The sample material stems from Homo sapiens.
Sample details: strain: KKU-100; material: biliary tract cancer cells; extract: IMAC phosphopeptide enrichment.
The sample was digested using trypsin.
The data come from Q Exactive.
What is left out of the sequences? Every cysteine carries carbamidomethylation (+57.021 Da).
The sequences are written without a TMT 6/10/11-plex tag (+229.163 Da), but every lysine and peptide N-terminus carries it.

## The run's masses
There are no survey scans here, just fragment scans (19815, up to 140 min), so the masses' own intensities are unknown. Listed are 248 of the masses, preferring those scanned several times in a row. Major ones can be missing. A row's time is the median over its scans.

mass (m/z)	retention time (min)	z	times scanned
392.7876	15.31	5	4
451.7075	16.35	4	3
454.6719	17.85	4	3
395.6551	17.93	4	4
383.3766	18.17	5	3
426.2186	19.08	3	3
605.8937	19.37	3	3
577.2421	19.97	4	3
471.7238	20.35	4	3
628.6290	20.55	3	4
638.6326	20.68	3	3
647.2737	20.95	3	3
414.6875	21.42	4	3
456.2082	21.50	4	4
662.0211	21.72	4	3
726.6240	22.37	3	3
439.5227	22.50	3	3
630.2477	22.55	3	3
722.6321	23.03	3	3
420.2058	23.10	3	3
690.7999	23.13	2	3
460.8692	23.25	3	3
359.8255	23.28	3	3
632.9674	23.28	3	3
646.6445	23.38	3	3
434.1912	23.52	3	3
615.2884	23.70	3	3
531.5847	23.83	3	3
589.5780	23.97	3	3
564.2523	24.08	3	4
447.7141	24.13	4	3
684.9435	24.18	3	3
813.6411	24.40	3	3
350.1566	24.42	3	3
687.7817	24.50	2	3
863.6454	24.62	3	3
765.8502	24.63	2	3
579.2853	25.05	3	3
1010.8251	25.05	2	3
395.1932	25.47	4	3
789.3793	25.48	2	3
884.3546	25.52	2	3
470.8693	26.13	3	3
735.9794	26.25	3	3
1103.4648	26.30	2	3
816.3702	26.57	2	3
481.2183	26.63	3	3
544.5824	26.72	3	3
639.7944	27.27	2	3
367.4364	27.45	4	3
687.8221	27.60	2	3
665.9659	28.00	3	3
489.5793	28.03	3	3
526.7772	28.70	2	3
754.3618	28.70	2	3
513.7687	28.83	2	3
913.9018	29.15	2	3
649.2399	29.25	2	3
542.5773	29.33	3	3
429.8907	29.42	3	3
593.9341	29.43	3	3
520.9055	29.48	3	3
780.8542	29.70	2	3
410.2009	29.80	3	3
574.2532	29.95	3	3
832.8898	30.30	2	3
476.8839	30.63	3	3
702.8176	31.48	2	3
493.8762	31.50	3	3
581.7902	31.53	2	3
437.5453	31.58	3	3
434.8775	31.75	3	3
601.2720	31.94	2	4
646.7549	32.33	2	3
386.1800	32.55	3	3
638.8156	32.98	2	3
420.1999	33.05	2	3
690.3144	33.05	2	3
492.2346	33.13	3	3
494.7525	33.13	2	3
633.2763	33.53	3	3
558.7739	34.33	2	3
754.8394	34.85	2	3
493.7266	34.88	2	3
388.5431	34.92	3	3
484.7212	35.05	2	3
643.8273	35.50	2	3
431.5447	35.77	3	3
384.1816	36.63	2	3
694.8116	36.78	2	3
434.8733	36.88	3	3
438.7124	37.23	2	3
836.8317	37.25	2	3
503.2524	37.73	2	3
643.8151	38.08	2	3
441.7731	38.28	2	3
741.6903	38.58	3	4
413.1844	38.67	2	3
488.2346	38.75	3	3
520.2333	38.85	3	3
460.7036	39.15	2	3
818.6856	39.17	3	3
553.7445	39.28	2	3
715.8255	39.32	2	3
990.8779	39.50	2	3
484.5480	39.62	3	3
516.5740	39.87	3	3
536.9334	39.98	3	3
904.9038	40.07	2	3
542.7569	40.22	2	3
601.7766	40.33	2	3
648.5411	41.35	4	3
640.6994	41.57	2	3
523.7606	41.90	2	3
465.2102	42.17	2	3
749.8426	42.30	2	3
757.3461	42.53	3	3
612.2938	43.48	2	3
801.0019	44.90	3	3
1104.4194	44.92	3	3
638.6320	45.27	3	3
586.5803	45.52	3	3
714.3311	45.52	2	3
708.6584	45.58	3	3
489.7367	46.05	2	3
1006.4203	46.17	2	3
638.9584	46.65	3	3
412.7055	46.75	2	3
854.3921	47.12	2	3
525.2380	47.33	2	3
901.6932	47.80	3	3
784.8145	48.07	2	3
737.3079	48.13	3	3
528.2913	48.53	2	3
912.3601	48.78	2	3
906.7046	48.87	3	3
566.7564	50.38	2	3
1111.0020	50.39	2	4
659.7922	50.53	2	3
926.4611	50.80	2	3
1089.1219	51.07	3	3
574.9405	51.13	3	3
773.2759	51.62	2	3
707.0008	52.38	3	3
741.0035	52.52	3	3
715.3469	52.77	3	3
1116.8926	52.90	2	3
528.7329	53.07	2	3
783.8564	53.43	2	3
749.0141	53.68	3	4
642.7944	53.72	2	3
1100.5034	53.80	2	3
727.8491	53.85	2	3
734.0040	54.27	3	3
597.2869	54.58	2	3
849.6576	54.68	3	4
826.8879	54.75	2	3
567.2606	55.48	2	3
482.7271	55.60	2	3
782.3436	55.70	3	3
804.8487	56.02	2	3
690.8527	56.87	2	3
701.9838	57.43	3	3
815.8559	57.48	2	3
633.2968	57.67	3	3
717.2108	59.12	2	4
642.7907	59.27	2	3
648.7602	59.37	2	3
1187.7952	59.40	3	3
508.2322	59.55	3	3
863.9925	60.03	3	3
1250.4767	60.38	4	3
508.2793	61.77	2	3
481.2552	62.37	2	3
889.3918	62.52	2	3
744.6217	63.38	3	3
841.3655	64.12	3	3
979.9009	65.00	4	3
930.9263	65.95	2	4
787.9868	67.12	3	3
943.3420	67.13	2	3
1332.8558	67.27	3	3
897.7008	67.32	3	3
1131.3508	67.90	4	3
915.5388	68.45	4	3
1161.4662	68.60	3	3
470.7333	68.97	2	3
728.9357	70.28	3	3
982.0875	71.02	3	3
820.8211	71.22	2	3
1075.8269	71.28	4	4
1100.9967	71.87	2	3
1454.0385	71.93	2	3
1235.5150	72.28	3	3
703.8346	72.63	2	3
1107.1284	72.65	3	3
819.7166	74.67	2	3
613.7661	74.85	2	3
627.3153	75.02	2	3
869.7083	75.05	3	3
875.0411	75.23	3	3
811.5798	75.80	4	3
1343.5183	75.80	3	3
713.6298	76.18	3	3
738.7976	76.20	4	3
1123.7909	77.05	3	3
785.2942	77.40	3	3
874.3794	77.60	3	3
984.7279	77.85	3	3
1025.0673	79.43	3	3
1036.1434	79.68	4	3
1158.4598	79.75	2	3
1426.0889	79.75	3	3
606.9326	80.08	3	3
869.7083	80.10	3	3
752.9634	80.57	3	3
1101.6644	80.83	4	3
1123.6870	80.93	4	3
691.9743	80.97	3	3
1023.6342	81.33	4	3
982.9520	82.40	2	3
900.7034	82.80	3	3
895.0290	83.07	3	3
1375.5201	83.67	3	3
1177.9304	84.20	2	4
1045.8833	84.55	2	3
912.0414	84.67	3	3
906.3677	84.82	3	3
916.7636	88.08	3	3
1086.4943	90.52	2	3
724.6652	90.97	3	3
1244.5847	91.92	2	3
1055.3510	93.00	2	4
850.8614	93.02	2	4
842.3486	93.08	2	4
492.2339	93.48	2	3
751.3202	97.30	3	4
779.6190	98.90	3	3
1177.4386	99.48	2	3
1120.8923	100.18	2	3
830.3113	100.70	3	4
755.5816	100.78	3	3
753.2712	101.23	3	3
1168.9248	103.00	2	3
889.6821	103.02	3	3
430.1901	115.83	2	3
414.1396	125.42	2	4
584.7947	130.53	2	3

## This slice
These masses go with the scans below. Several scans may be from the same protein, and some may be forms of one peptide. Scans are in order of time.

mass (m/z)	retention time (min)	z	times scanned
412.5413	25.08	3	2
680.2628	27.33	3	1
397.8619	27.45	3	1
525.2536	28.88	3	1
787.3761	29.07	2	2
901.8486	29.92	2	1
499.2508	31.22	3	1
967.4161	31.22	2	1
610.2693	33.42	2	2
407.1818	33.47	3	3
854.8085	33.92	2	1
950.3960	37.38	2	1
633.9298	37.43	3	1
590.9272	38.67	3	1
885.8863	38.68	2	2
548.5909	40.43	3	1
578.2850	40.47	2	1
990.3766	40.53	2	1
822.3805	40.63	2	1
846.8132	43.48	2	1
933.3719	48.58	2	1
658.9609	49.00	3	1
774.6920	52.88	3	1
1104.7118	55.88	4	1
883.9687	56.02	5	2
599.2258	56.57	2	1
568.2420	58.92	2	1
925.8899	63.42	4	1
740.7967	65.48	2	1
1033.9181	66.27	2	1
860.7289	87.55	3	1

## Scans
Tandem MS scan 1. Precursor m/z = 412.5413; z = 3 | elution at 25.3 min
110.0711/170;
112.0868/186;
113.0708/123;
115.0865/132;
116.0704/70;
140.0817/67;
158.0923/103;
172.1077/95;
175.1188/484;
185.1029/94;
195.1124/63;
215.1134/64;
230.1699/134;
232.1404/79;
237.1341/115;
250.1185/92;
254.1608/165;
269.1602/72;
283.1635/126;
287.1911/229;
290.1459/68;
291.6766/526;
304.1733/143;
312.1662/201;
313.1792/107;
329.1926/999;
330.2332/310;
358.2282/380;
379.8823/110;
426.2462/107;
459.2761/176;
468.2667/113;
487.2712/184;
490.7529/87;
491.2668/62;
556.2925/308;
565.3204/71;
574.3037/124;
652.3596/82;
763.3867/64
Top candidate: GAES[Phospho]PRPGR [near certain, 99%]
Source protein: Isoform 2 of Antigen peptide transporter 1 (TAP1, Q03518-2)
Peak annotations: 112.0868: imm. R-17, 158.0923: y1-17, 175.1188: y1, 215.1134: y2-17, 230.1699: cleaved tag, 232.1404: y2, 254.1608: PR internal, 283.1635: y5-17(2+), 287.1911: b1, 291.6766: y5(2+), 312.1662: y3-17, 329.1926: y3, 330.2332: a2, 358.2282: b2, 379.8823: precursor-98(3+), 459.2761: a3, 468.2667: y4-17, 487.2712: b3, 556.2925: b4-98, 565.3204: y5-17

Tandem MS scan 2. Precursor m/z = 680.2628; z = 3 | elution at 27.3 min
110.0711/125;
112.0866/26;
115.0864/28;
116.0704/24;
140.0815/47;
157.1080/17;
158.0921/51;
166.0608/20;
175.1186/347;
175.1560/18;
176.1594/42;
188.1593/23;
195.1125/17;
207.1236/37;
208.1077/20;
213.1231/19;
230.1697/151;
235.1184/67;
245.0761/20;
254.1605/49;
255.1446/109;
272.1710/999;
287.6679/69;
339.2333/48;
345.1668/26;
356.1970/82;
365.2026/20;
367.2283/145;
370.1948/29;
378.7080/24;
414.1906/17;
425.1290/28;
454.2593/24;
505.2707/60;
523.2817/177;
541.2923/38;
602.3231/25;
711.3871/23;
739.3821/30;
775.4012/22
Top candidate: HSS[Phospho]PHQS[Phospho]EDEEDPR [very likely, 90%]
Source protein: Glycogen [starch] synthase, muscle (GYS1, P13807)
Peak annotations: 110.0711: imm. H, 112.0866: imm. R-17, 157.1080: y1-18, 158.0921: y1-17, 175.1186: y1, 207.1236: PH-28 internal, 230.1697: cleaved tag, 235.1184: PH internal, 245.0761: ED internal, 254.1605: y2-18, 255.1446: y2-17, 272.1710: y2, 339.2333: a1, 367.2283: b1, 454.2593: b2, 523.2817: b3-98

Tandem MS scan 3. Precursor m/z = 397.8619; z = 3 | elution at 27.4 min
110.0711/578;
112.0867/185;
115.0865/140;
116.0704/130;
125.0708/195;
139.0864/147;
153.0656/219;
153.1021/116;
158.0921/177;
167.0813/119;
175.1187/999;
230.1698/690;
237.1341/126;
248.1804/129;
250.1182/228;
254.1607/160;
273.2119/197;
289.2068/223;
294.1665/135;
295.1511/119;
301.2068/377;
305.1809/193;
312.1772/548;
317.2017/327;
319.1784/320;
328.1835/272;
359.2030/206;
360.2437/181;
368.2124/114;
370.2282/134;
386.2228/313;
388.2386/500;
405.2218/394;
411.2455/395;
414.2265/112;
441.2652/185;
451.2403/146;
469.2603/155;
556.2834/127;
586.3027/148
Top candidate: ASES[Phospho]PVHR [near certain, 99%]
Source protein: Polyisoprenoid diphosphate/phosphate phosphohydrolase PLPP6 (PLPP6, Q8IY26)
Peak annotations: 110.0711: imm. H, 112.0867: imm. R-17, 158.0921: y1-17, 175.1187: y1, 230.1698: cleaved tag, 237.1341: VH internal, 273.2119: a1, 294.1665: y2-18, 295.1511: y2-17, 301.2068: b1, 312.1772: y2, 360.2437: a2, 370.2282: b2-18, 388.2386: b2, 411.2455: y3, 586.3027: b4-98

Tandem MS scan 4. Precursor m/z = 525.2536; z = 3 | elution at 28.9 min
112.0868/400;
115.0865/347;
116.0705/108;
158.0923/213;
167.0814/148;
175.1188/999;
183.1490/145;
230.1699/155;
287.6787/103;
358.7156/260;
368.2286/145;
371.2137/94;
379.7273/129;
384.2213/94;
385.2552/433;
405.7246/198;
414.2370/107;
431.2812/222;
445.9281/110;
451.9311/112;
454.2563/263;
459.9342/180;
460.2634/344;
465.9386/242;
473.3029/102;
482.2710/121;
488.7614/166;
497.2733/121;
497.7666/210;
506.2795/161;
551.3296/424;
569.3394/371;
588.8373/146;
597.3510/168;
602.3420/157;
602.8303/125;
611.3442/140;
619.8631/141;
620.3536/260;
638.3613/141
Top candidate: SRERS[Phospho]PS[Phospho]PLR [near certain, 98%]
Source protein: Calcium-regulated heat-stable protein 1 (CARHSP1, Q9Y2V2)
Peak annotations: 112.0868: imm. R-17, 158.0923: y1-17, 175.1188: y1, 230.1699: cleaved tag, 368.2286: y3-17, 371.2137: b4-17(2+), 379.7273: b4(2+), 385.2552: y3, 414.2370: b5-98(2+), 473.3029: b2, 551.3296: y5-98, 602.3420: b3

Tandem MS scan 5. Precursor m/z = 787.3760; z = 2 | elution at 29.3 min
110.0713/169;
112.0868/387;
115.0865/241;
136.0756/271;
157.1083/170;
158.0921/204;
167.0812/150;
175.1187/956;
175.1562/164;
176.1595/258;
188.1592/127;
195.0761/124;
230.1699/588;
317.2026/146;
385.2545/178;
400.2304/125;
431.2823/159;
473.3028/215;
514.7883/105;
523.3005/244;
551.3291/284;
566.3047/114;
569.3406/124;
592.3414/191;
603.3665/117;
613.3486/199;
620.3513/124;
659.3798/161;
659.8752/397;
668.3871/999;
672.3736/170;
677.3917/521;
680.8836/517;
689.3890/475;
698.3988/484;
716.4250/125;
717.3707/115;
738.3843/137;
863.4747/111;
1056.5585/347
Same neutral mass as scan 4, at another charge and at about the same time. Shared peaks include that scan's b2, y1 and y3.
Top candidate: SRERS[Phospho]PS[Phospho]PLR [very likely, 95%]
Source protein: Calcium-regulated heat-stable protein 1 (CARHSP1, Q9Y2V2)
Peak annotations: 112.0868: imm. R-17, 157.1083: y1-18, 158.0921: y1-17, 175.1187: y1, 230.1699: cleaved tag, 317.2026: b1, 385.2545: y3, 473.3028: b2, 551.3291: y5-98, 738.3843: precursor-98(2+)

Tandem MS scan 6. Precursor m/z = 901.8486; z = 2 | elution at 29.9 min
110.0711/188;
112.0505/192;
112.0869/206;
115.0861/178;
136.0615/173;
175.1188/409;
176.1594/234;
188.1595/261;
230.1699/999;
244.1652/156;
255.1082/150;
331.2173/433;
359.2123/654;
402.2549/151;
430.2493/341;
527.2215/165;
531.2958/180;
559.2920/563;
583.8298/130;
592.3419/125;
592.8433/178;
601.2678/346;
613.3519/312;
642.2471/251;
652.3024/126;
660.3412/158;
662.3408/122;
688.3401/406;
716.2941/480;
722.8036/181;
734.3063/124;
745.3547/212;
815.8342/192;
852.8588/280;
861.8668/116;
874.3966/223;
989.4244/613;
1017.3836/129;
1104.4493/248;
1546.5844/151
Top candidate: EAEEGEDDRDS[Phospho]ANG [near certain, 99%]
Source protein: Heterogeneous nuclear ribonucleoproteins C1/C2 (HNRNPC, P07910)
Peak annotations: 112.0869: imm. R-17, 230.1699: cleaved tag, 331.2173: a1, 359.2123: b1, 402.2549: a2, 430.2493: b2, 531.2958: a3, 559.2920: b3, 601.2678: y6-98, 660.3412: a4, 688.3401: b4, 716.2941: y7-98, 722.8036: b11-98(2+), 745.3547: b5, 852.8588: precursor-98(2+), 874.3966: b6, 989.4244: b7, 1017.3836: y10-98, 1104.4493: b8

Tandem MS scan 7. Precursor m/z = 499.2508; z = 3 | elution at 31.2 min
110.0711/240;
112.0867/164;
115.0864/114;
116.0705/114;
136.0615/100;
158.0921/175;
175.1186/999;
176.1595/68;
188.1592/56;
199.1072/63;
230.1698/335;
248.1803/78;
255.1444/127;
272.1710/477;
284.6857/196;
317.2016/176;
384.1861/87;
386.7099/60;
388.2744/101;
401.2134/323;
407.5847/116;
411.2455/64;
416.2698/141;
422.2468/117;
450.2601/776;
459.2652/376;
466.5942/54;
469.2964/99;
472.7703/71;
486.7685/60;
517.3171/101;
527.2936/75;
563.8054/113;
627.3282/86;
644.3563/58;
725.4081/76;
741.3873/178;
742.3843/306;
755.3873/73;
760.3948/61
Top candidate: EREQVTAT[Phospho]PR [very likely, 85%]
Source protein: Cytoskeleton-associated protein 2-like (CKAP2L, Q8IYA6)
Peak annotations: 112.0867: imm. R-17, 158.0921: y1-17, 175.1186: y1, 230.1698: cleaved tag, 255.1444: y2-17, 272.1710: y2, 386.7099: b4(2+), 466.5942: precursor-98(3+), 486.7685: b6(2+), 527.2936: y5-98, 563.8054: b8-98(2+), 627.3282: b3-17, 644.3563: b3, 755.3873: b4-17

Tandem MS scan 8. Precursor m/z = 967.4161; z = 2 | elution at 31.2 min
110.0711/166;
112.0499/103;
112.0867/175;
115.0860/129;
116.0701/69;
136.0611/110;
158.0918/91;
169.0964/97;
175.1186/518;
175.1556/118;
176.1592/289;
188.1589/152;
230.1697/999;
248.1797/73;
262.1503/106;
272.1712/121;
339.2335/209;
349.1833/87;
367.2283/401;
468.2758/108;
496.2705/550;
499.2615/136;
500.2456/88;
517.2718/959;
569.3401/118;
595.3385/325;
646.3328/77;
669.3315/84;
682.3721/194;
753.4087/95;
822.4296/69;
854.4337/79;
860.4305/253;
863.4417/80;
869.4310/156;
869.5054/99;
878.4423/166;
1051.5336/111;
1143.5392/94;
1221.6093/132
Top candidate: HEVSAS[Phospho]TQST[Phospho]PASSR [toss-up, 50%]; else HEVSAST[Phospho]QST[Phospho]PASSR [long shot, 25%]; else HEVSASTQS[Phospho]T[Phospho]PASSR [long shot, 15%]
Localization is not certain.
Source protein: Spectrin beta chain, non-erythrocytic 1 (SPTBN1, Q01082)
Peak annotations, taking the likeliest candidate: 110.0711: imm. H, 112.0867: imm. R-17, 158.0918: y1-17, 169.0964: PA internal, 175.1186: y1, 230.1697: cleaved tag, 262.1503: y2, 339.2335: a1, 349.1833: y3, 367.2283: b1, 468.2758: a2, 496.2705: b2, 499.2615: y5-18, 500.2456: y5-17, 517.2718: y5, 595.3385: b3, 682.3721: b4, 753.4087: b5, 822.4296: b6-98, 1051.5336: b8-98

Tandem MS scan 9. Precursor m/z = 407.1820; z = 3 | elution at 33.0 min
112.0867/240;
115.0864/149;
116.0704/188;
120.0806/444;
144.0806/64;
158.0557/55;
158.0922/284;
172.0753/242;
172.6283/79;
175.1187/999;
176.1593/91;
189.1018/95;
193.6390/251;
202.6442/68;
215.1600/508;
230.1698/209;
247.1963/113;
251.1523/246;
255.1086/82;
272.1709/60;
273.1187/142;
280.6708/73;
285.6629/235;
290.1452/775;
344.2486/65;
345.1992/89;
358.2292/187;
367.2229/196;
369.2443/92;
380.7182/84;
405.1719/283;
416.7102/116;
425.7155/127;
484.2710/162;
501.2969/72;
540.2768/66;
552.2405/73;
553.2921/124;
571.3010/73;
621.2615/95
Top candidate: RDS[Phospho]FDDR [near certain, 99%]
Source protein: Matrin-3 (MATR3, P43243)
Peak annotations: 112.0867: imm. R-17, 120.0806: imm. F, 158.0922: y1-17, 175.1187: y1, 193.6390: b1(2+), 230.1698: cleaved tag, 251.1523: b2(2+), 273.1187: y2-17, 285.6629: b3-98(2+), 290.1452: y2, 405.1719: y3, 416.7102: b5-98(2+), 484.2710: b2-17, 501.2969: b2, 552.2405: y4, 621.2615: y5-98

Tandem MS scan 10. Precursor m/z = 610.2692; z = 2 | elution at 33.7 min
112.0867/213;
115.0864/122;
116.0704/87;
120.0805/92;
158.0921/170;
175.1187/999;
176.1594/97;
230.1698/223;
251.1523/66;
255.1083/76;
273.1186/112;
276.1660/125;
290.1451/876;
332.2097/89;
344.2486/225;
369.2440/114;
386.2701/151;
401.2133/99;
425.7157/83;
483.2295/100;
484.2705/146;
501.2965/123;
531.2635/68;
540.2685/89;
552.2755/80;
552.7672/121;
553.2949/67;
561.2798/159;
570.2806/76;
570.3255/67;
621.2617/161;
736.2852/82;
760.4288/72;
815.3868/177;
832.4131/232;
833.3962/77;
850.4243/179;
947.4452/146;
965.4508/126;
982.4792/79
Same neutral mass as scan 9, at another charge. Recurring here: scan 9's b2, y1 and y2.
Top candidate: RDS[Phospho]FDDR [near certain, 99%]
Source protein: Matrin-3 (MATR3, P43243)
Peak annotations: 112.0867: imm. R-17, 120.0805: imm. F, 158.0921: y1-17, 175.1187: y1, 230.1698: cleaved tag, 273.1186: y2-17, 290.1451: y2, 386.2701: b1, 484.2705: b2-17, 501.2965: b2, 561.2798: precursor-98(2+), 570.3255: b3-98, 621.2617: y5-98, 736.2852: y6-98, 832.4131: b5-98, 947.4452: b6-98

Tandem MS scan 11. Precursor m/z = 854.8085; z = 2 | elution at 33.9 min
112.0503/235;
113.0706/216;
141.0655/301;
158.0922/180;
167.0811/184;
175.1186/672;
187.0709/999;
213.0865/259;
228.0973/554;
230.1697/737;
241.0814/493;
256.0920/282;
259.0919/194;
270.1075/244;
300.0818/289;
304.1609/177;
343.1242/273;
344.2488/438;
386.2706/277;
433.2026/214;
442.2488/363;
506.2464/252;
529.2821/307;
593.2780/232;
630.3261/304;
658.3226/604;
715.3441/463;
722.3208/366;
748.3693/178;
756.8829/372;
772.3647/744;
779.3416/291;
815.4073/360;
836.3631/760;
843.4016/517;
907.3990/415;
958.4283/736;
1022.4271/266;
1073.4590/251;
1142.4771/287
Top candidate: M[Oxidation]ESEGGADDS[Phospho]AEEG [near certain, 99%]
Source protein: Heterogeneous nuclear ribonucleoproteins C1/C2 (HNRNPC, P07910)
Peak annotations: 187.0709: y2-18, 230.1697: cleaved tag, 442.2488: b2-64, 506.2464: b2, 529.2821: b3-64, 593.2780: b3, 658.3226: b4-64, 715.3441: b5-64, 722.3208: b4, 772.3647: b6-64, 779.3416: b5, 836.3631: b6, 843.4016: b7-64, 907.3990: b7, 958.4283: b8-64, 1022.4271: b8, 1073.4590: b9-64

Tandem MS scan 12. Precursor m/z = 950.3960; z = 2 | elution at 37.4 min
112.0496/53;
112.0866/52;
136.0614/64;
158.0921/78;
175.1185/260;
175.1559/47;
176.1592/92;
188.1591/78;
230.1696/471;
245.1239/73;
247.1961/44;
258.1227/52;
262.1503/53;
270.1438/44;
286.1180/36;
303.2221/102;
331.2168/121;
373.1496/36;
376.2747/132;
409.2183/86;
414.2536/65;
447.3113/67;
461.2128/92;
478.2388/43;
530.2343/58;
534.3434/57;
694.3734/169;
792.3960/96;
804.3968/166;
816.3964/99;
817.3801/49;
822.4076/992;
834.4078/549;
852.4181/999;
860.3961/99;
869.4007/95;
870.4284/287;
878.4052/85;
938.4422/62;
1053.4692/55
Top candidate: TM[Oxidation]S[Phospho]SDDEDCSAK [toss-up, 45%]; else TM[Oxidation]SS[Phospho]DDEDCSAK [toss-up, 45%]
Localization is not certain.
Source protein: Integrator complex subunit 10 (INTS10, Q9NVR2)
Peak annotations, taking the likeliest candidate: 230.1696: cleaved tag, 303.2221: a1, 331.2168: b1, 376.2747: y1, 414.2536: b2-64, 447.3113: y2, 461.2128: y6-17(2+), 534.3434: y3, 694.3734: y4, 938.4422: y6, 1053.4692: y7

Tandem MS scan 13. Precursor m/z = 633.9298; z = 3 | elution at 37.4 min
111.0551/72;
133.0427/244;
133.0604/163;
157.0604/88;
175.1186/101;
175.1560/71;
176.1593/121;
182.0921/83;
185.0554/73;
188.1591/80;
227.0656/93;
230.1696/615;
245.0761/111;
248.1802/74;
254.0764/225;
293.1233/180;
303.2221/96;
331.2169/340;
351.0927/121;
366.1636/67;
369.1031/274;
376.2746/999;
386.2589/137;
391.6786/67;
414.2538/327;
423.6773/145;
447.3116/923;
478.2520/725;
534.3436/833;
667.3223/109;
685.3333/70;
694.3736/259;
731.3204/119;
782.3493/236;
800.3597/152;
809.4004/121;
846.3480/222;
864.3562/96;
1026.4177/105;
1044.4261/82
Top candidate: TM[Oxidation]SS[Phospho]DDEDCSAK [toss-up, 55%]; else TM[Oxidation]S[Phospho]SDDEDCSAK [toss-up, 40%]
Localization is not certain.
Source protein: Integrator complex subunit 10 (INTS10, Q9NVR2)
Peak annotations, taking the likeliest candidate: 133.0427: imm. C(cam), 227.0656: DE-18 internal, 230.1696: cleaved tag, 245.0761: DE internal, 303.2221: a1, 331.2169: b1, 376.2746: y1, 414.2538: b2-64, 447.3116: y2, 478.2520: b2, 534.3436: y3, 694.3736: y4, 809.4004: y5, 864.3562: b6-98

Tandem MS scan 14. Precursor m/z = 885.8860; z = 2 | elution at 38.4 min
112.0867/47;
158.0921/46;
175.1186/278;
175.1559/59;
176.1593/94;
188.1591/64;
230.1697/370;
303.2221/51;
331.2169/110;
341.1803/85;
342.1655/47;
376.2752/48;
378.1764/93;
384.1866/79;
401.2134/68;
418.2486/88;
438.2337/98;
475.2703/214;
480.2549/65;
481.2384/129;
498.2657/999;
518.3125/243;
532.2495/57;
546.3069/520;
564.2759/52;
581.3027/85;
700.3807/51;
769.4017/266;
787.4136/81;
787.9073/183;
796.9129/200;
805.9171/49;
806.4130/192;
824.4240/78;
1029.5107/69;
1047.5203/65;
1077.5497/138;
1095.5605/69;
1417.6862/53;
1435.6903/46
Top candidate: TSGAPGS[Phospho]PQT[Phospho]PPER [near certain, 99%]
Source protein: Protein HEXIM2 (HEXIM2, Q96MH2)
Peak annotations: 112.0867: imm. R-17, 158.0921: y1-17, 175.1186: y1, 230.1697: cleaved tag, 303.2221: a1, 331.2169: b1, 384.1866: y3-17, 401.2134: y3, 418.2486: b2, 475.2703: b3, 480.2549: y4-18, 481.2384: y4-17, 498.2657: y4, 518.3125: a4, 546.3069: b4, 581.3027: y5-98, 700.3807: b6, 769.4017: b7-98, 806.4130: y7-98

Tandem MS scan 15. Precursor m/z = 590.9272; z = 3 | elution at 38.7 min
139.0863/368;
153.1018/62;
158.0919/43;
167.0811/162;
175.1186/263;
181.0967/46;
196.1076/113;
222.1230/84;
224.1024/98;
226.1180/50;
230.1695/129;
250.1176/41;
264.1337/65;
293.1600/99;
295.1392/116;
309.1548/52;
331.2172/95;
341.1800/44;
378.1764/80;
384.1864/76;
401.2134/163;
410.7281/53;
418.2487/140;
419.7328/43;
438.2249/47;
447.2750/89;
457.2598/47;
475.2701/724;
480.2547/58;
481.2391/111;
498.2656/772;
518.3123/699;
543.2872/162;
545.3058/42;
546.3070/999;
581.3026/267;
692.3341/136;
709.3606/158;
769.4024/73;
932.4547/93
Same neutral mass as scan 14, in a different charge state and at about the same time. Recurring here: that scan's b1, b2, b3, b4, y1, y3 and y4.
Top candidate: TSGAPGS[Phospho]PQT[Phospho]PPER [near certain, 99%]
Source protein: Protein HEXIM2 (HEXIM2, Q96MH2)
Peak annotations: 158.0919: y1-17, 175.1186: y1, 226.1180: PQ internal, 230.1695: cleaved tag, 331.2172: b1, 384.1864: y3-17, 401.2134: y3, 418.2487: b2, 447.2750: a3, 457.2598: b3-18, 475.2701: b3, 480.2547: y4-18, 481.2391: y4-17, 498.2656: y4, 518.3123: a4, 546.3070: b4, 581.3026: y5-98, 709.3606: y6-98, 769.4024: b7-98

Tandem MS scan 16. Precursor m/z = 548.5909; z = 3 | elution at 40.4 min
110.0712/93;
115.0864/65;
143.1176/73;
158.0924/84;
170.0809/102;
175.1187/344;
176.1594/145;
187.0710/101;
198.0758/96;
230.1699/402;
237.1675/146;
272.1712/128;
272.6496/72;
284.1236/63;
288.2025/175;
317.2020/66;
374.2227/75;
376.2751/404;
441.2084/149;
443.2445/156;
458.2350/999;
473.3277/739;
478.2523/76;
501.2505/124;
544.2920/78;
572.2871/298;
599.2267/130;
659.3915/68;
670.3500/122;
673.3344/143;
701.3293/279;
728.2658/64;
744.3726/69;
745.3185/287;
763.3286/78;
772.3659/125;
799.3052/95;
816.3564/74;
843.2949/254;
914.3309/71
Top candidate: SS[Phospho]DEDAAGEPK [near certain, 98%]
Source protein: DNA-directed RNA polymerase III subunit RPC3 (POLR3C, Q9BUI4)
Peak annotations: 230.1699: cleaved tag, 237.1675: y2(2+), 284.1236: GEP internal, 317.2020: b1, 376.2751: y1, 473.3277: y2, 501.2505: b3-98, 599.2267: b3, 659.3915: y4, 728.2658: b4, 745.3185: b5-98, 816.3564: b6-98, 843.2949: b5, 914.3309: b6

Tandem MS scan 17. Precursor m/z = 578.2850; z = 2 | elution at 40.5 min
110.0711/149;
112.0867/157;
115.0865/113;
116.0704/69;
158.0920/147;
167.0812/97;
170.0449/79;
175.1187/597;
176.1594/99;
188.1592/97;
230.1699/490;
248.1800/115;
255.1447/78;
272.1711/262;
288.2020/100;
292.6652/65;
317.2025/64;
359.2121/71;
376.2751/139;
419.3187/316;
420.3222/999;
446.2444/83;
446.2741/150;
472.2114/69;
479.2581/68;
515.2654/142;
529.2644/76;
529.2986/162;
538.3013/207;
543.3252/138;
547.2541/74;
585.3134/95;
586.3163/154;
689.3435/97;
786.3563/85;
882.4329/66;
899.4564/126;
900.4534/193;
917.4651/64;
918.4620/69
Top candidate: SES[Phospho]PASLR [near certain, 99%]
Source protein: Isoform 8 of DNA (cytosine-5)-methyltransferase 3B (DNMT3B, Q9UBC3-8)
Peak annotations: 112.0867: imm. R-17, 158.0920: y1-17, 175.1187: y1, 230.1699: cleaved tag, 288.2020: y2, 317.2025: b1, 446.2444: b2, 446.2741: y4, 515.2654: b3-98, 529.2986: precursor-98(2+), 543.3252: y5

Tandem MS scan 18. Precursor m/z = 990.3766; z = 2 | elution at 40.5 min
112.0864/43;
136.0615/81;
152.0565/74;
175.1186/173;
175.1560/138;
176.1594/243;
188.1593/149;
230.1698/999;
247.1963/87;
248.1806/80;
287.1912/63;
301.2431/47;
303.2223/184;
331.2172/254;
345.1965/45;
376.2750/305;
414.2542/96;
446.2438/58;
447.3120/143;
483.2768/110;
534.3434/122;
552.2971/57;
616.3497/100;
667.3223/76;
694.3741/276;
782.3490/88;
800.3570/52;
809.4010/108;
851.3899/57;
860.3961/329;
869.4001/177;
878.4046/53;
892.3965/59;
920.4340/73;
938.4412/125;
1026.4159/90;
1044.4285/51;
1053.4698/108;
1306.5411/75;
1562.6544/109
Top candidate: TM[Oxidation]S[Phospho]S[Phospho]DDEDCSAK [very likely, 95%]
Source protein: Integrator complex subunit 10 (INTS10, Q9NVR2)
Peak annotations: 230.1698: cleaved tag, 303.2223: a1, 331.2172: b1, 376.2750: y1, 414.2542: b2-64, 447.3120: y2, 534.3434: y3, 694.3741: y4, 809.4010: y5, 920.4340: y6-18, 938.4412: y6, 1053.4698: y7

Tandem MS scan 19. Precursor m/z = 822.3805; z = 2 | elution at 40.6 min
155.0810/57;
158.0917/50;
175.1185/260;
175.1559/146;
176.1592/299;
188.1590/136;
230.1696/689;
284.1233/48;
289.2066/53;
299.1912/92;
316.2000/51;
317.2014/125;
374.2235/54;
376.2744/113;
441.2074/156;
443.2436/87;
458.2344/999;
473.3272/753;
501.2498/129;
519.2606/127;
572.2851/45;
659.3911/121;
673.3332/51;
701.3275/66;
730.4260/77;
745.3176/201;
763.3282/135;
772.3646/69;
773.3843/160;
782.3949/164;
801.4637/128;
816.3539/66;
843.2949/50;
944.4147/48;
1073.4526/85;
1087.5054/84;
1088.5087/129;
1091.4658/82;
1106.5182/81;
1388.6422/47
The same neutral mass as scan 16, in a different charge state and at about the same time. Recurring here: scan 16's b1, b5, y1, y2 and y4.
Top candidate: SS[Phospho]DEDAAGEPK [very likely, 85%]; else S[Phospho]SDEDAAGEPK [long shot, 10%]
Localization is not certain.
Source protein: DNA-directed RNA polymerase III subunit RPC3 (POLR3C, Q9BUI4)
Peak annotations, taking the likeliest candidate: 230.1696: cleaved tag, 284.1233: GEP internal, 289.2066: a1, 317.2014: b1, 376.2744: y1, 473.3272: y2, 501.2498: b3-98, 659.3911: y4, 730.4260: y5, 745.3176: b5-98, 773.3843: precursor-98(2+), 801.4637: y6, 816.3539: b6-98, 843.2949: b5, 944.4147: b8-98, 1073.4526: b9-98

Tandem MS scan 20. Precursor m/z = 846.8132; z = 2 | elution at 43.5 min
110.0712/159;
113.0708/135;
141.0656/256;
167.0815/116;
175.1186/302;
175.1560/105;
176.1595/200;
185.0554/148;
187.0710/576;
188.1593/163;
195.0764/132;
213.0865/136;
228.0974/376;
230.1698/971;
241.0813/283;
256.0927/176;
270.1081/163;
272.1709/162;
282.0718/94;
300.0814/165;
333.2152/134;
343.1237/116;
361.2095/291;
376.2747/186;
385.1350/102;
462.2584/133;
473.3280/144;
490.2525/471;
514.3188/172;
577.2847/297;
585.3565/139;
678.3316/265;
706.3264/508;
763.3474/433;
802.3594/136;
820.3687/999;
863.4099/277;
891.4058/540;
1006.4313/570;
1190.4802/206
Relative to scan 11, the neutral mass is about 15.99 Da lighter. Shifted by that mass: that scan's b2 to 490.2525, b3 to 577.2847, b4 to 706.3264, b5 to 763.3474, b6 to 820.3687.
Top candidate: MESEGGADDS[Phospho]AEEG [near certain, 99%]
Source protein: Heterogeneous nuclear ribonucleoproteins C1/C2 (HNRNPC, P07910)
Peak annotations: 187.0710: y2-18, 230.1698: cleaved tag, 333.2152: a1, 361.2095: b1, 462.2584: a2, 490.2525: b2, 577.2847: b3, 678.3316: a4, 706.3264: b4, 763.3474: b5, 802.3594: b6-18, 820.3687: b6, 863.4099: a7, 891.4058: b7, 1006.4313: b8, 1190.4802: b10-98

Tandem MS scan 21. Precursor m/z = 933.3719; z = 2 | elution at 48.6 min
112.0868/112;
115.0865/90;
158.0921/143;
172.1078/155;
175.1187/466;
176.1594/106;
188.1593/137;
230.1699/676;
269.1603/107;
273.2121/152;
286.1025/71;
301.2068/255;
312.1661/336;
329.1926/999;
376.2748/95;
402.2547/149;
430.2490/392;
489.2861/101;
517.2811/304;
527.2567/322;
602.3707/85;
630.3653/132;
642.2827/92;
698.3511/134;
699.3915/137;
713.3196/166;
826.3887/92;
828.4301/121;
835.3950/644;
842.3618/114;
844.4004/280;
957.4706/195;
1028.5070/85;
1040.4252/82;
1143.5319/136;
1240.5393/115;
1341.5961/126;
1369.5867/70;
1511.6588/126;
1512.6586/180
Top candidate: AESIS[Phospho]EEADS[Phospho]EPGR [near certain, 99%]
Source protein: Bromodomain and WD repeat-containing protein 1 (BRWD1, Q9NSI6)
Peak annotations: 112.0868: imm. R-17, 158.0921: y1-17, 175.1187: y1, 230.1699: cleaved tag, 273.2121: a1, 301.2068: b1, 312.1661: y3-17, 329.1926: y3, 402.2547: a2, 430.2490: b2, 489.2861: a3, 517.2811: b3, 527.2567: y5-98, 602.3707: a4, 630.3653: b4, 642.2827: y6-98, 699.3915: b5-98, 713.3196: y7-98, 828.4301: b6-98, 842.3618: y8-98, 957.4706: b7-98, 1028.5070: b8-98, 1143.5319: b9-98

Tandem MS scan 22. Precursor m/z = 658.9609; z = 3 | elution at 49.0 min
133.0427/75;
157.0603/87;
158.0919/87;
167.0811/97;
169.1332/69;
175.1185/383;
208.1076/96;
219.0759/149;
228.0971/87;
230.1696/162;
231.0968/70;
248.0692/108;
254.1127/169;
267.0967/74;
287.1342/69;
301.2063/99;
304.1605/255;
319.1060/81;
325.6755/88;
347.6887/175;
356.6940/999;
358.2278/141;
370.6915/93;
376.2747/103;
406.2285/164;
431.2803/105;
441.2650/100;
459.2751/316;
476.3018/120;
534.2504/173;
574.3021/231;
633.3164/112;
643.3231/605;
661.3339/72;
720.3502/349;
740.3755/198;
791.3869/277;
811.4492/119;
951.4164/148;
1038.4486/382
Top candidate: AGTDS[Phospho]PVSCASVTEER [near certain, 98%]
Source protein: Cell division cycle-associated protein 2 (CDCA2, Q69YH5)
Peak annotations: 133.0427: imm. C(cam), 158.0919: y1-17, 175.1185: y1, 230.1696: cleaved tag, 231.0968: TE internal, 248.0692: SC internal, 287.1342: y2-17, 301.2063: b1, 304.1605: y2, 319.1060: SCA internal, 358.2278: b2, 431.2803: a3, 441.2650: b3-18, 459.2751: b3, 534.2504: y4, 574.3021: b4, 633.3164: y5, 643.3231: b5-98, 720.3502: y6, 740.3755: b6-98, 791.3869: y7, 951.4164: y8, 1038.4486: y9

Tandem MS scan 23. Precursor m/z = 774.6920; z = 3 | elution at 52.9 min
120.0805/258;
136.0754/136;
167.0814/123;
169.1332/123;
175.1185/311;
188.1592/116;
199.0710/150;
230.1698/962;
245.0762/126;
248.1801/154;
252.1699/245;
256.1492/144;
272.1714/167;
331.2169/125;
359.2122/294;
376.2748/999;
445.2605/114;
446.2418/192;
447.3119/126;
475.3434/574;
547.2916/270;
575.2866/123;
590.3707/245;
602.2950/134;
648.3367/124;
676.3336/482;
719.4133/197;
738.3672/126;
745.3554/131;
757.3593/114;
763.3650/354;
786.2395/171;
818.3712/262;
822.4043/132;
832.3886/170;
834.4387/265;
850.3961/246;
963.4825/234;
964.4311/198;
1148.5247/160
Top candidate: ESTESSNTT[Phospho]IEDEDVK [toss-up, 50%]; else ESTESSNT[Phospho]TIEDEDVK [toss-up, 45%]
Localization is not certain.
Source protein: Calcium/calmodulin-dependent protein kinase type II subunit delta (CAMK2D, Q13557)
Peak annotations, taking the likeliest candidate: 230.1698: cleaved tag, 245.0762: ED internal, 331.2169: a1, 359.2122: b1, 376.2748: y1, 446.2418: b2, 475.3434: y2, 547.2916: b3, 590.3707: y3, 648.3367: a4, 676.3336: b4, 719.4133: y4, 745.3554: b5-18, 763.3650: b5, 822.4043: a6, 832.3886: b6-18, 834.4387: y5, 850.3961: b6, 963.4825: y6, 964.4311: b7, 1148.5247: b9-98

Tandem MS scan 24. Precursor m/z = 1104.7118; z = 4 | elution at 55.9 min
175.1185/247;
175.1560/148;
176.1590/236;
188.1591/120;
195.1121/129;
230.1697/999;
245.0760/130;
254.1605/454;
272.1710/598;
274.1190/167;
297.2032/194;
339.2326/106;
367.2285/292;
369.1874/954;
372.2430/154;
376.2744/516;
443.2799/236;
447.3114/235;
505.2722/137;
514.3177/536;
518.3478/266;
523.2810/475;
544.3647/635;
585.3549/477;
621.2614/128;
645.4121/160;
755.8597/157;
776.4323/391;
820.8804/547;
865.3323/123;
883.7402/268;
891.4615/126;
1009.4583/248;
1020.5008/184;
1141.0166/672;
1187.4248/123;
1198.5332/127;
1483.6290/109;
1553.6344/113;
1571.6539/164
Top candidate: HSS[Phospho]PHQS[Phospho]EDEEDPRN[Deamidated]GPLEEDGERYDEDEEAAK [likely, 70%]; else HSS[Phospho]PHQS[Phospho]EDEEDPRNGPLEEDGERYDEDEEAAK picked at isotope +1 [long shot, 10%]; else HS[Phospho]SPHQS[Phospho]EDEEDPRNGPLEEDGERYDEDEEAAK picked at isotope +1 [long shot, 5%]
Source protein: Glycogen [starch] synthase, muscle (GYS1, P13807)
Peak annotations, taking the likeliest candidate: 230.1697: cleaved tag, 339.2326: a1, 367.2285: b1, 369.1874: DPR internal, 376.2744: y1, 447.3114: y2, 518.3478: y3, 523.2810: b3-98, 621.2614: b3, 776.4323: y5, 820.8804: y12(2+), 883.7402: y21(3+), 891.4615: y6, 1020.5008: y7, 1141.0166: y18(2+), 1198.5332: y19(2+)

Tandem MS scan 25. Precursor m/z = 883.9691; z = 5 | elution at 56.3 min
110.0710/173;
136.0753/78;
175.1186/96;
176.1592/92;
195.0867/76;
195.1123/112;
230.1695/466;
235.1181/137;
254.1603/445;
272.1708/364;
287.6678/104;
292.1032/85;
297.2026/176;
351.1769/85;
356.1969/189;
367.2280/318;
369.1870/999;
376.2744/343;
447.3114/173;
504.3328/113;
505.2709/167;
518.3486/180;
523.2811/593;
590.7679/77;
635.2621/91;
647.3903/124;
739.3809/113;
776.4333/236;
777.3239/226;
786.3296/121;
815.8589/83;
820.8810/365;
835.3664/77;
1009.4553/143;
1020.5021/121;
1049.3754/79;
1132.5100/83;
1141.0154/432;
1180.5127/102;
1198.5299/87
Top candidate: HSS[Phospho]PHQS[Phospho]EDEEDPRN[Deamidated]GPLEEDGERYDEDEEAAK [likely, 80%]
Source protein: Glycogen [starch] synthase, muscle (GYS1, P13807), if the peptide is right
Peak annotations: 110.0710: imm. H, 136.0753: imm. Y, 230.1695: cleaved tag, 235.1181: PH internal, 254.1603: PR internal, 367.2280: b1, 369.1870: DPR internal, 376.2744: y1, 447.3114: y2, 518.3486: y3, 523.2811: b3-98, 647.3903: y4, 776.4333: y5, 820.8810: y12(2+), 1020.5021: y7, 1132.5100: y18-17(2+), 1141.0154: y18(2+), 1198.5299: y19(2+)

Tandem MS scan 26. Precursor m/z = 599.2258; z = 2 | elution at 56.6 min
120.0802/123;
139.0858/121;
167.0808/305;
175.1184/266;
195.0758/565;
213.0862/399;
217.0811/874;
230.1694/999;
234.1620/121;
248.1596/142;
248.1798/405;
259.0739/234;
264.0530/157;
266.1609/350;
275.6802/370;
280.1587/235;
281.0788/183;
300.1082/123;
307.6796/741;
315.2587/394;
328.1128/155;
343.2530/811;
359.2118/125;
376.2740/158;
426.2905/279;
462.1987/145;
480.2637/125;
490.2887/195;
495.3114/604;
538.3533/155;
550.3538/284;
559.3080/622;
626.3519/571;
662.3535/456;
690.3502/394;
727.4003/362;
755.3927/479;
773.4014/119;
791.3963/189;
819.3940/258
Top candidate: LM[Oxidation]S[Phospho]MEM[Oxidation]D [near certain, 99%]
Source protein: Prostaglandin F2 receptor negative regulator (PTGFRN, Q9P2B2)
Peak annotations: 217.0811: y2-64, 230.1694: cleaved tag, 281.0788: y2, 315.2587: a1, 343.2530: b1, 426.2905: b2-64, 490.2887: b2, 559.3080: b3-98, 690.3502: b4-98, 819.3940: b5-98

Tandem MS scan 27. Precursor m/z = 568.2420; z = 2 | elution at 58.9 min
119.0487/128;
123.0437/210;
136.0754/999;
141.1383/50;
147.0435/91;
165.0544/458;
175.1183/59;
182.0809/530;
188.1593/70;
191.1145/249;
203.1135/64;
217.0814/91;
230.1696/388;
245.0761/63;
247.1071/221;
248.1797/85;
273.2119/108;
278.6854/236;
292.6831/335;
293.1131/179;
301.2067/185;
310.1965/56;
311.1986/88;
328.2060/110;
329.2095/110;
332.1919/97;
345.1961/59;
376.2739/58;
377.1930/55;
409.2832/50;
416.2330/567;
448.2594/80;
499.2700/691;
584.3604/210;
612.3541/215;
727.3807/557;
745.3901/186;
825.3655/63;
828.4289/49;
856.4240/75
Top candidate: ADT[Phospho]LDEY [near certain, 99%]
Source protein: U6 snRNA-associated Sm-like protein LSm1 (LSM1, O15116)
Peak annotations: 136.0754: imm. Y, 182.0809: y1, 217.0814: DE-28 internal, 230.1696: cleaved tag, 245.0761: DE internal, 273.2119: a1, 293.1131: y2-18, 301.2067: b1, 416.2330: b2, 499.2700: b3-98, 612.3541: b4-98, 727.3807: b5-98, 825.3655: b5, 856.4240: b6-98

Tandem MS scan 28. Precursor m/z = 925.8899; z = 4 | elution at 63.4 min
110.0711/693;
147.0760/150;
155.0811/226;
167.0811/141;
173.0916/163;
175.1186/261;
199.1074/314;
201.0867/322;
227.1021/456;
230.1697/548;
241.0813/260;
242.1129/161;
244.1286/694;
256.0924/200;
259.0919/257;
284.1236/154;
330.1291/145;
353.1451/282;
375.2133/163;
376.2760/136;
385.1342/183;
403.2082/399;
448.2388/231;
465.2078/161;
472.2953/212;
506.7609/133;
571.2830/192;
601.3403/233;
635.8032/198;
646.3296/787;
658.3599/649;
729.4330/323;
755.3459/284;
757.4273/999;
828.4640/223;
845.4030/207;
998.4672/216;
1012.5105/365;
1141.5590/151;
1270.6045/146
Top candidate: LEEGVAS[Phospho]DEEAEEAQPGSGPSPEPEGS[Phospho]PPAHPQ [very likely, 85%]
Source protein: Myosin-14 (MYH14, Q7Z406)
Peak annotations: 110.0711: imm. H, 147.0760: y1, 155.0811: PG internal, 173.0916: EA-28 internal, 201.0867: EA internal, 227.1021: y2-17, 230.1697: cleaved tag, 241.0813: EE-18 internal, 242.1129: PGS internal, 244.1286: y2, 259.0919: EE internal, 284.1236: PEG internal, 330.1291: EEA internal, 403.2082: PPAH internal, 472.2953: b2, 601.3403: b3, 646.3296: y6, 658.3599: b4, 729.4330: a5, 757.4273: b5, 828.4640: b6, 998.4672: y10-98, 1012.5105: b8-98, 1141.5590: b9-98, 1270.6045: b10-98

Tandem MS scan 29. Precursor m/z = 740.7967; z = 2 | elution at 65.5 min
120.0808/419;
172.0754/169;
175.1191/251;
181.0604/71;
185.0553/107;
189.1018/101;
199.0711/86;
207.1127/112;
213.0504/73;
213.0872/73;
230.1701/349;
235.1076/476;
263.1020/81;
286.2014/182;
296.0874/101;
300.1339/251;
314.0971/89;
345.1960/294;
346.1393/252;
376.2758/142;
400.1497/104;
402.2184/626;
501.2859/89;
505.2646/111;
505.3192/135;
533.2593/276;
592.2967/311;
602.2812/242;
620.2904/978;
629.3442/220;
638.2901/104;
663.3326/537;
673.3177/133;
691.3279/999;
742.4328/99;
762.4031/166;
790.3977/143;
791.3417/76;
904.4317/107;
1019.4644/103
Top candidate: GDMSAVNDES[Phospho]F [near certain, 99%]
Source protein: RING1 and YY1-binding protein (RYBP, Q8N488)
Peak annotations: 120.0808: imm. F, 230.1701: cleaved tag, 235.1076: y2-98, 402.2184: b2, 505.2646: a3, 533.2593: b3, 592.2967: a4, 602.2812: b4-18, 620.2904: b4, 663.3326: a5, 673.3177: b5-18, 691.3279: b5, 762.4031: a6, 790.3977: b6, 904.4317: b7, 1019.4644: b8

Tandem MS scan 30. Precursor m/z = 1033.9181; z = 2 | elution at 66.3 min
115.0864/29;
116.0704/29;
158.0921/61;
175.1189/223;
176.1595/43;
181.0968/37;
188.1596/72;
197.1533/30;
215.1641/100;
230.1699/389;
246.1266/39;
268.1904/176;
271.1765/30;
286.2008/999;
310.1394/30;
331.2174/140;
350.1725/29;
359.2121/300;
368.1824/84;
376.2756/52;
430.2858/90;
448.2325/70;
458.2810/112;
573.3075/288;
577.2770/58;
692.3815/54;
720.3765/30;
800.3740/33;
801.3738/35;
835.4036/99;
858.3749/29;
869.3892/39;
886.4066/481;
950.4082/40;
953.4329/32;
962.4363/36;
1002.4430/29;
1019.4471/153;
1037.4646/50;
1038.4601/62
Top candidate: EVDFDS[Phospho]DPM[Oxidation]EECLR [near certain, 99%]
Source protein: RNA exonuclease 1 homolog (REXO1, Q8N1G1)
Peak annotations: 158.0921: y1-17, 175.1189: y1, 230.1699: cleaved tag, 271.1765: y2-17, 331.2174: a1, 359.2121: b1, 430.2858: a2, 448.2325: y3, 458.2810: b2, 573.3075: b3, 577.2770: y4, 692.3815: a4, 720.3765: b4, 835.4036: b5, 886.4066: y7-64, 950.4082: y7, 1019.4471: b7-98

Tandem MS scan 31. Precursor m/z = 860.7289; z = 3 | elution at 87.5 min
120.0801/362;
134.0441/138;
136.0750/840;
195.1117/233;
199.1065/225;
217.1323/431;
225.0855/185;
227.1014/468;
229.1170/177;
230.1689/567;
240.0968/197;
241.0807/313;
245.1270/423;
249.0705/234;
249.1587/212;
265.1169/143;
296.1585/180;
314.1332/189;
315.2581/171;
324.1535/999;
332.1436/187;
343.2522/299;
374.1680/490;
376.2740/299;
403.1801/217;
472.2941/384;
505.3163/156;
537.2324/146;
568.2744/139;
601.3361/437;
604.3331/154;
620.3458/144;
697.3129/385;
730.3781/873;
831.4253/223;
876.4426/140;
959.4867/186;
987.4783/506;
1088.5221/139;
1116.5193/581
Top candidate: none found

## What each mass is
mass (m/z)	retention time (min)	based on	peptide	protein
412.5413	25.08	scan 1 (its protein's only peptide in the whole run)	GAES[Phospho]PRPGR	TAP1 (rests on one peptide)
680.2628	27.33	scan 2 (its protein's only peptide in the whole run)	HSS[Phospho]PHQS[Phospho]EDEEDPR	GYS1 (rests on one peptide)
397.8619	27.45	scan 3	ASES[Phospho]PVHR	PLPP6
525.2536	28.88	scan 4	SRERS[Phospho]PS[Phospho]PLR	CARHSP1
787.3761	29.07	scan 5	SRERS[Phospho]PS[Phospho]PLR	CARHSP1
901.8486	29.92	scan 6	EAEEGEDDRDS[Phospho]ANG	HNRNPC
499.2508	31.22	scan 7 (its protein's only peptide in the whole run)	EREQVTAT[Phospho]PR	CKAP2L (rests on one peptide)
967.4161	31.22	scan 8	HEVSAS[Phospho]TQST[Phospho]PASSR (site uncertain)	SPTBN1
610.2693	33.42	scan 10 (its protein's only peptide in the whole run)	RDS[Phospho]FDDR	MATR3 (rests on one peptide)
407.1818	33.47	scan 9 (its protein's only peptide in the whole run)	RDS[Phospho]FDDR	MATR3 (rests on one peptide)
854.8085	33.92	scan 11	M[Oxidation]ESEGGADDS[Phospho]AEEG	HNRNPC
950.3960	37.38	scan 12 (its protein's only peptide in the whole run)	TM[Oxidation]S[Phospho]SDDEDCSAK (site uncertain)	INTS10 (rests on one peptide)
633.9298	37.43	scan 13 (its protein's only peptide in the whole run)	TM[Oxidation]SS[Phospho]DDEDCSAK (site uncertain)	INTS10 (rests on one peptide)
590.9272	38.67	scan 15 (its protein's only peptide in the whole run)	TSGAPGS[Phospho]PQT[Phospho]PPER	HEXIM2 (rests on one peptide)
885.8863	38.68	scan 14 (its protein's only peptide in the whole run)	TSGAPGS[Phospho]PQT[Phospho]PPER	HEXIM2 (rests on one peptide)
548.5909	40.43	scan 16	SS[Phospho]DEDAAGEPK	POLR3C
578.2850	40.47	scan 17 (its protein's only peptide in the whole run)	SES[Phospho]PASLR	DNMT3B (rests on one peptide)
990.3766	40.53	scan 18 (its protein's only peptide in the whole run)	TM[Oxidation]S[Phospho]S[Phospho]DDEDCSAK	INTS10 (rests on one peptide)
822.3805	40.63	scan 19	SS[Phospho]DEDAAGEPK (site uncertain)	POLR3C
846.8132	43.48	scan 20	MESEGGADDS[Phospho]AEEG	HNRNPC
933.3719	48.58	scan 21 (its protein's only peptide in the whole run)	AESIS[Phospho]EEADS[Phospho]EPGR	BRWD1 (rests on one peptide)
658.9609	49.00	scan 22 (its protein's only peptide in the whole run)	AGTDS[Phospho]PVSCASVTEER	CDCA2 (rests on one peptide)
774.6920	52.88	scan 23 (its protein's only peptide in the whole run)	ESTESSNTT[Phospho]IEDEDVK (site uncertain)	CAMK2D (rests on one peptide)
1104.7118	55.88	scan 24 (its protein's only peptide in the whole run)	HSS[Phospho]PHQS[Phospho]EDEEDPRN[Deamidated]GPLEEDGERYDEDEEAAK (modification uncertain)	GYS1 (rests on one peptide)
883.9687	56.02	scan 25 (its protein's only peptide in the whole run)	HSS[Phospho]PHQS[Phospho]EDEEDPRN[Deamidated]GPLEEDGERYDEDEEAAK (uncertain)	GYS1, if the peptide is right (rests on one peptide)
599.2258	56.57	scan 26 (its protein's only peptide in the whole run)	LM[Oxidation]S[Phospho]MEM[Oxidation]D	PTGFRN (rests on one peptide)
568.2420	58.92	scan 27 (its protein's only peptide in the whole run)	ADT[Phospho]LDEY	LSM1 (rests on one peptide)
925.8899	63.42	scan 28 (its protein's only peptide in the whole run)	LEEGVAS[Phospho]DEEAEEAQPGSGPSPEPEGS[Phospho]PPAHPQ	MYH14 (rests on one peptide)
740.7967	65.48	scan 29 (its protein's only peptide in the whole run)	GDMSAVNDES[Phospho]F	RYBP (rests on one peptide)
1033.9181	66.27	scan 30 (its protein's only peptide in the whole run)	EVDFDS[Phospho]DPM[Oxidation]EECLR	REXO1 (rests on one peptide)
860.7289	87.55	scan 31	unknown	-

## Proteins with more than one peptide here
- Scans 2 and 24: 2 peptides of Glycogen [starch] synthase, muscle (GYS1, P13807). These scans cover residues 651-683 of its 737 residues. Scan 25 may belong here too.
- Scans 6, 11 and 20: 2 peptides of Heterogeneous nuclear ribonucleoproteins C1/C2 (HNRNPC, P07910). These scans cover residues 251-264 and 289-302 of its 306 residues.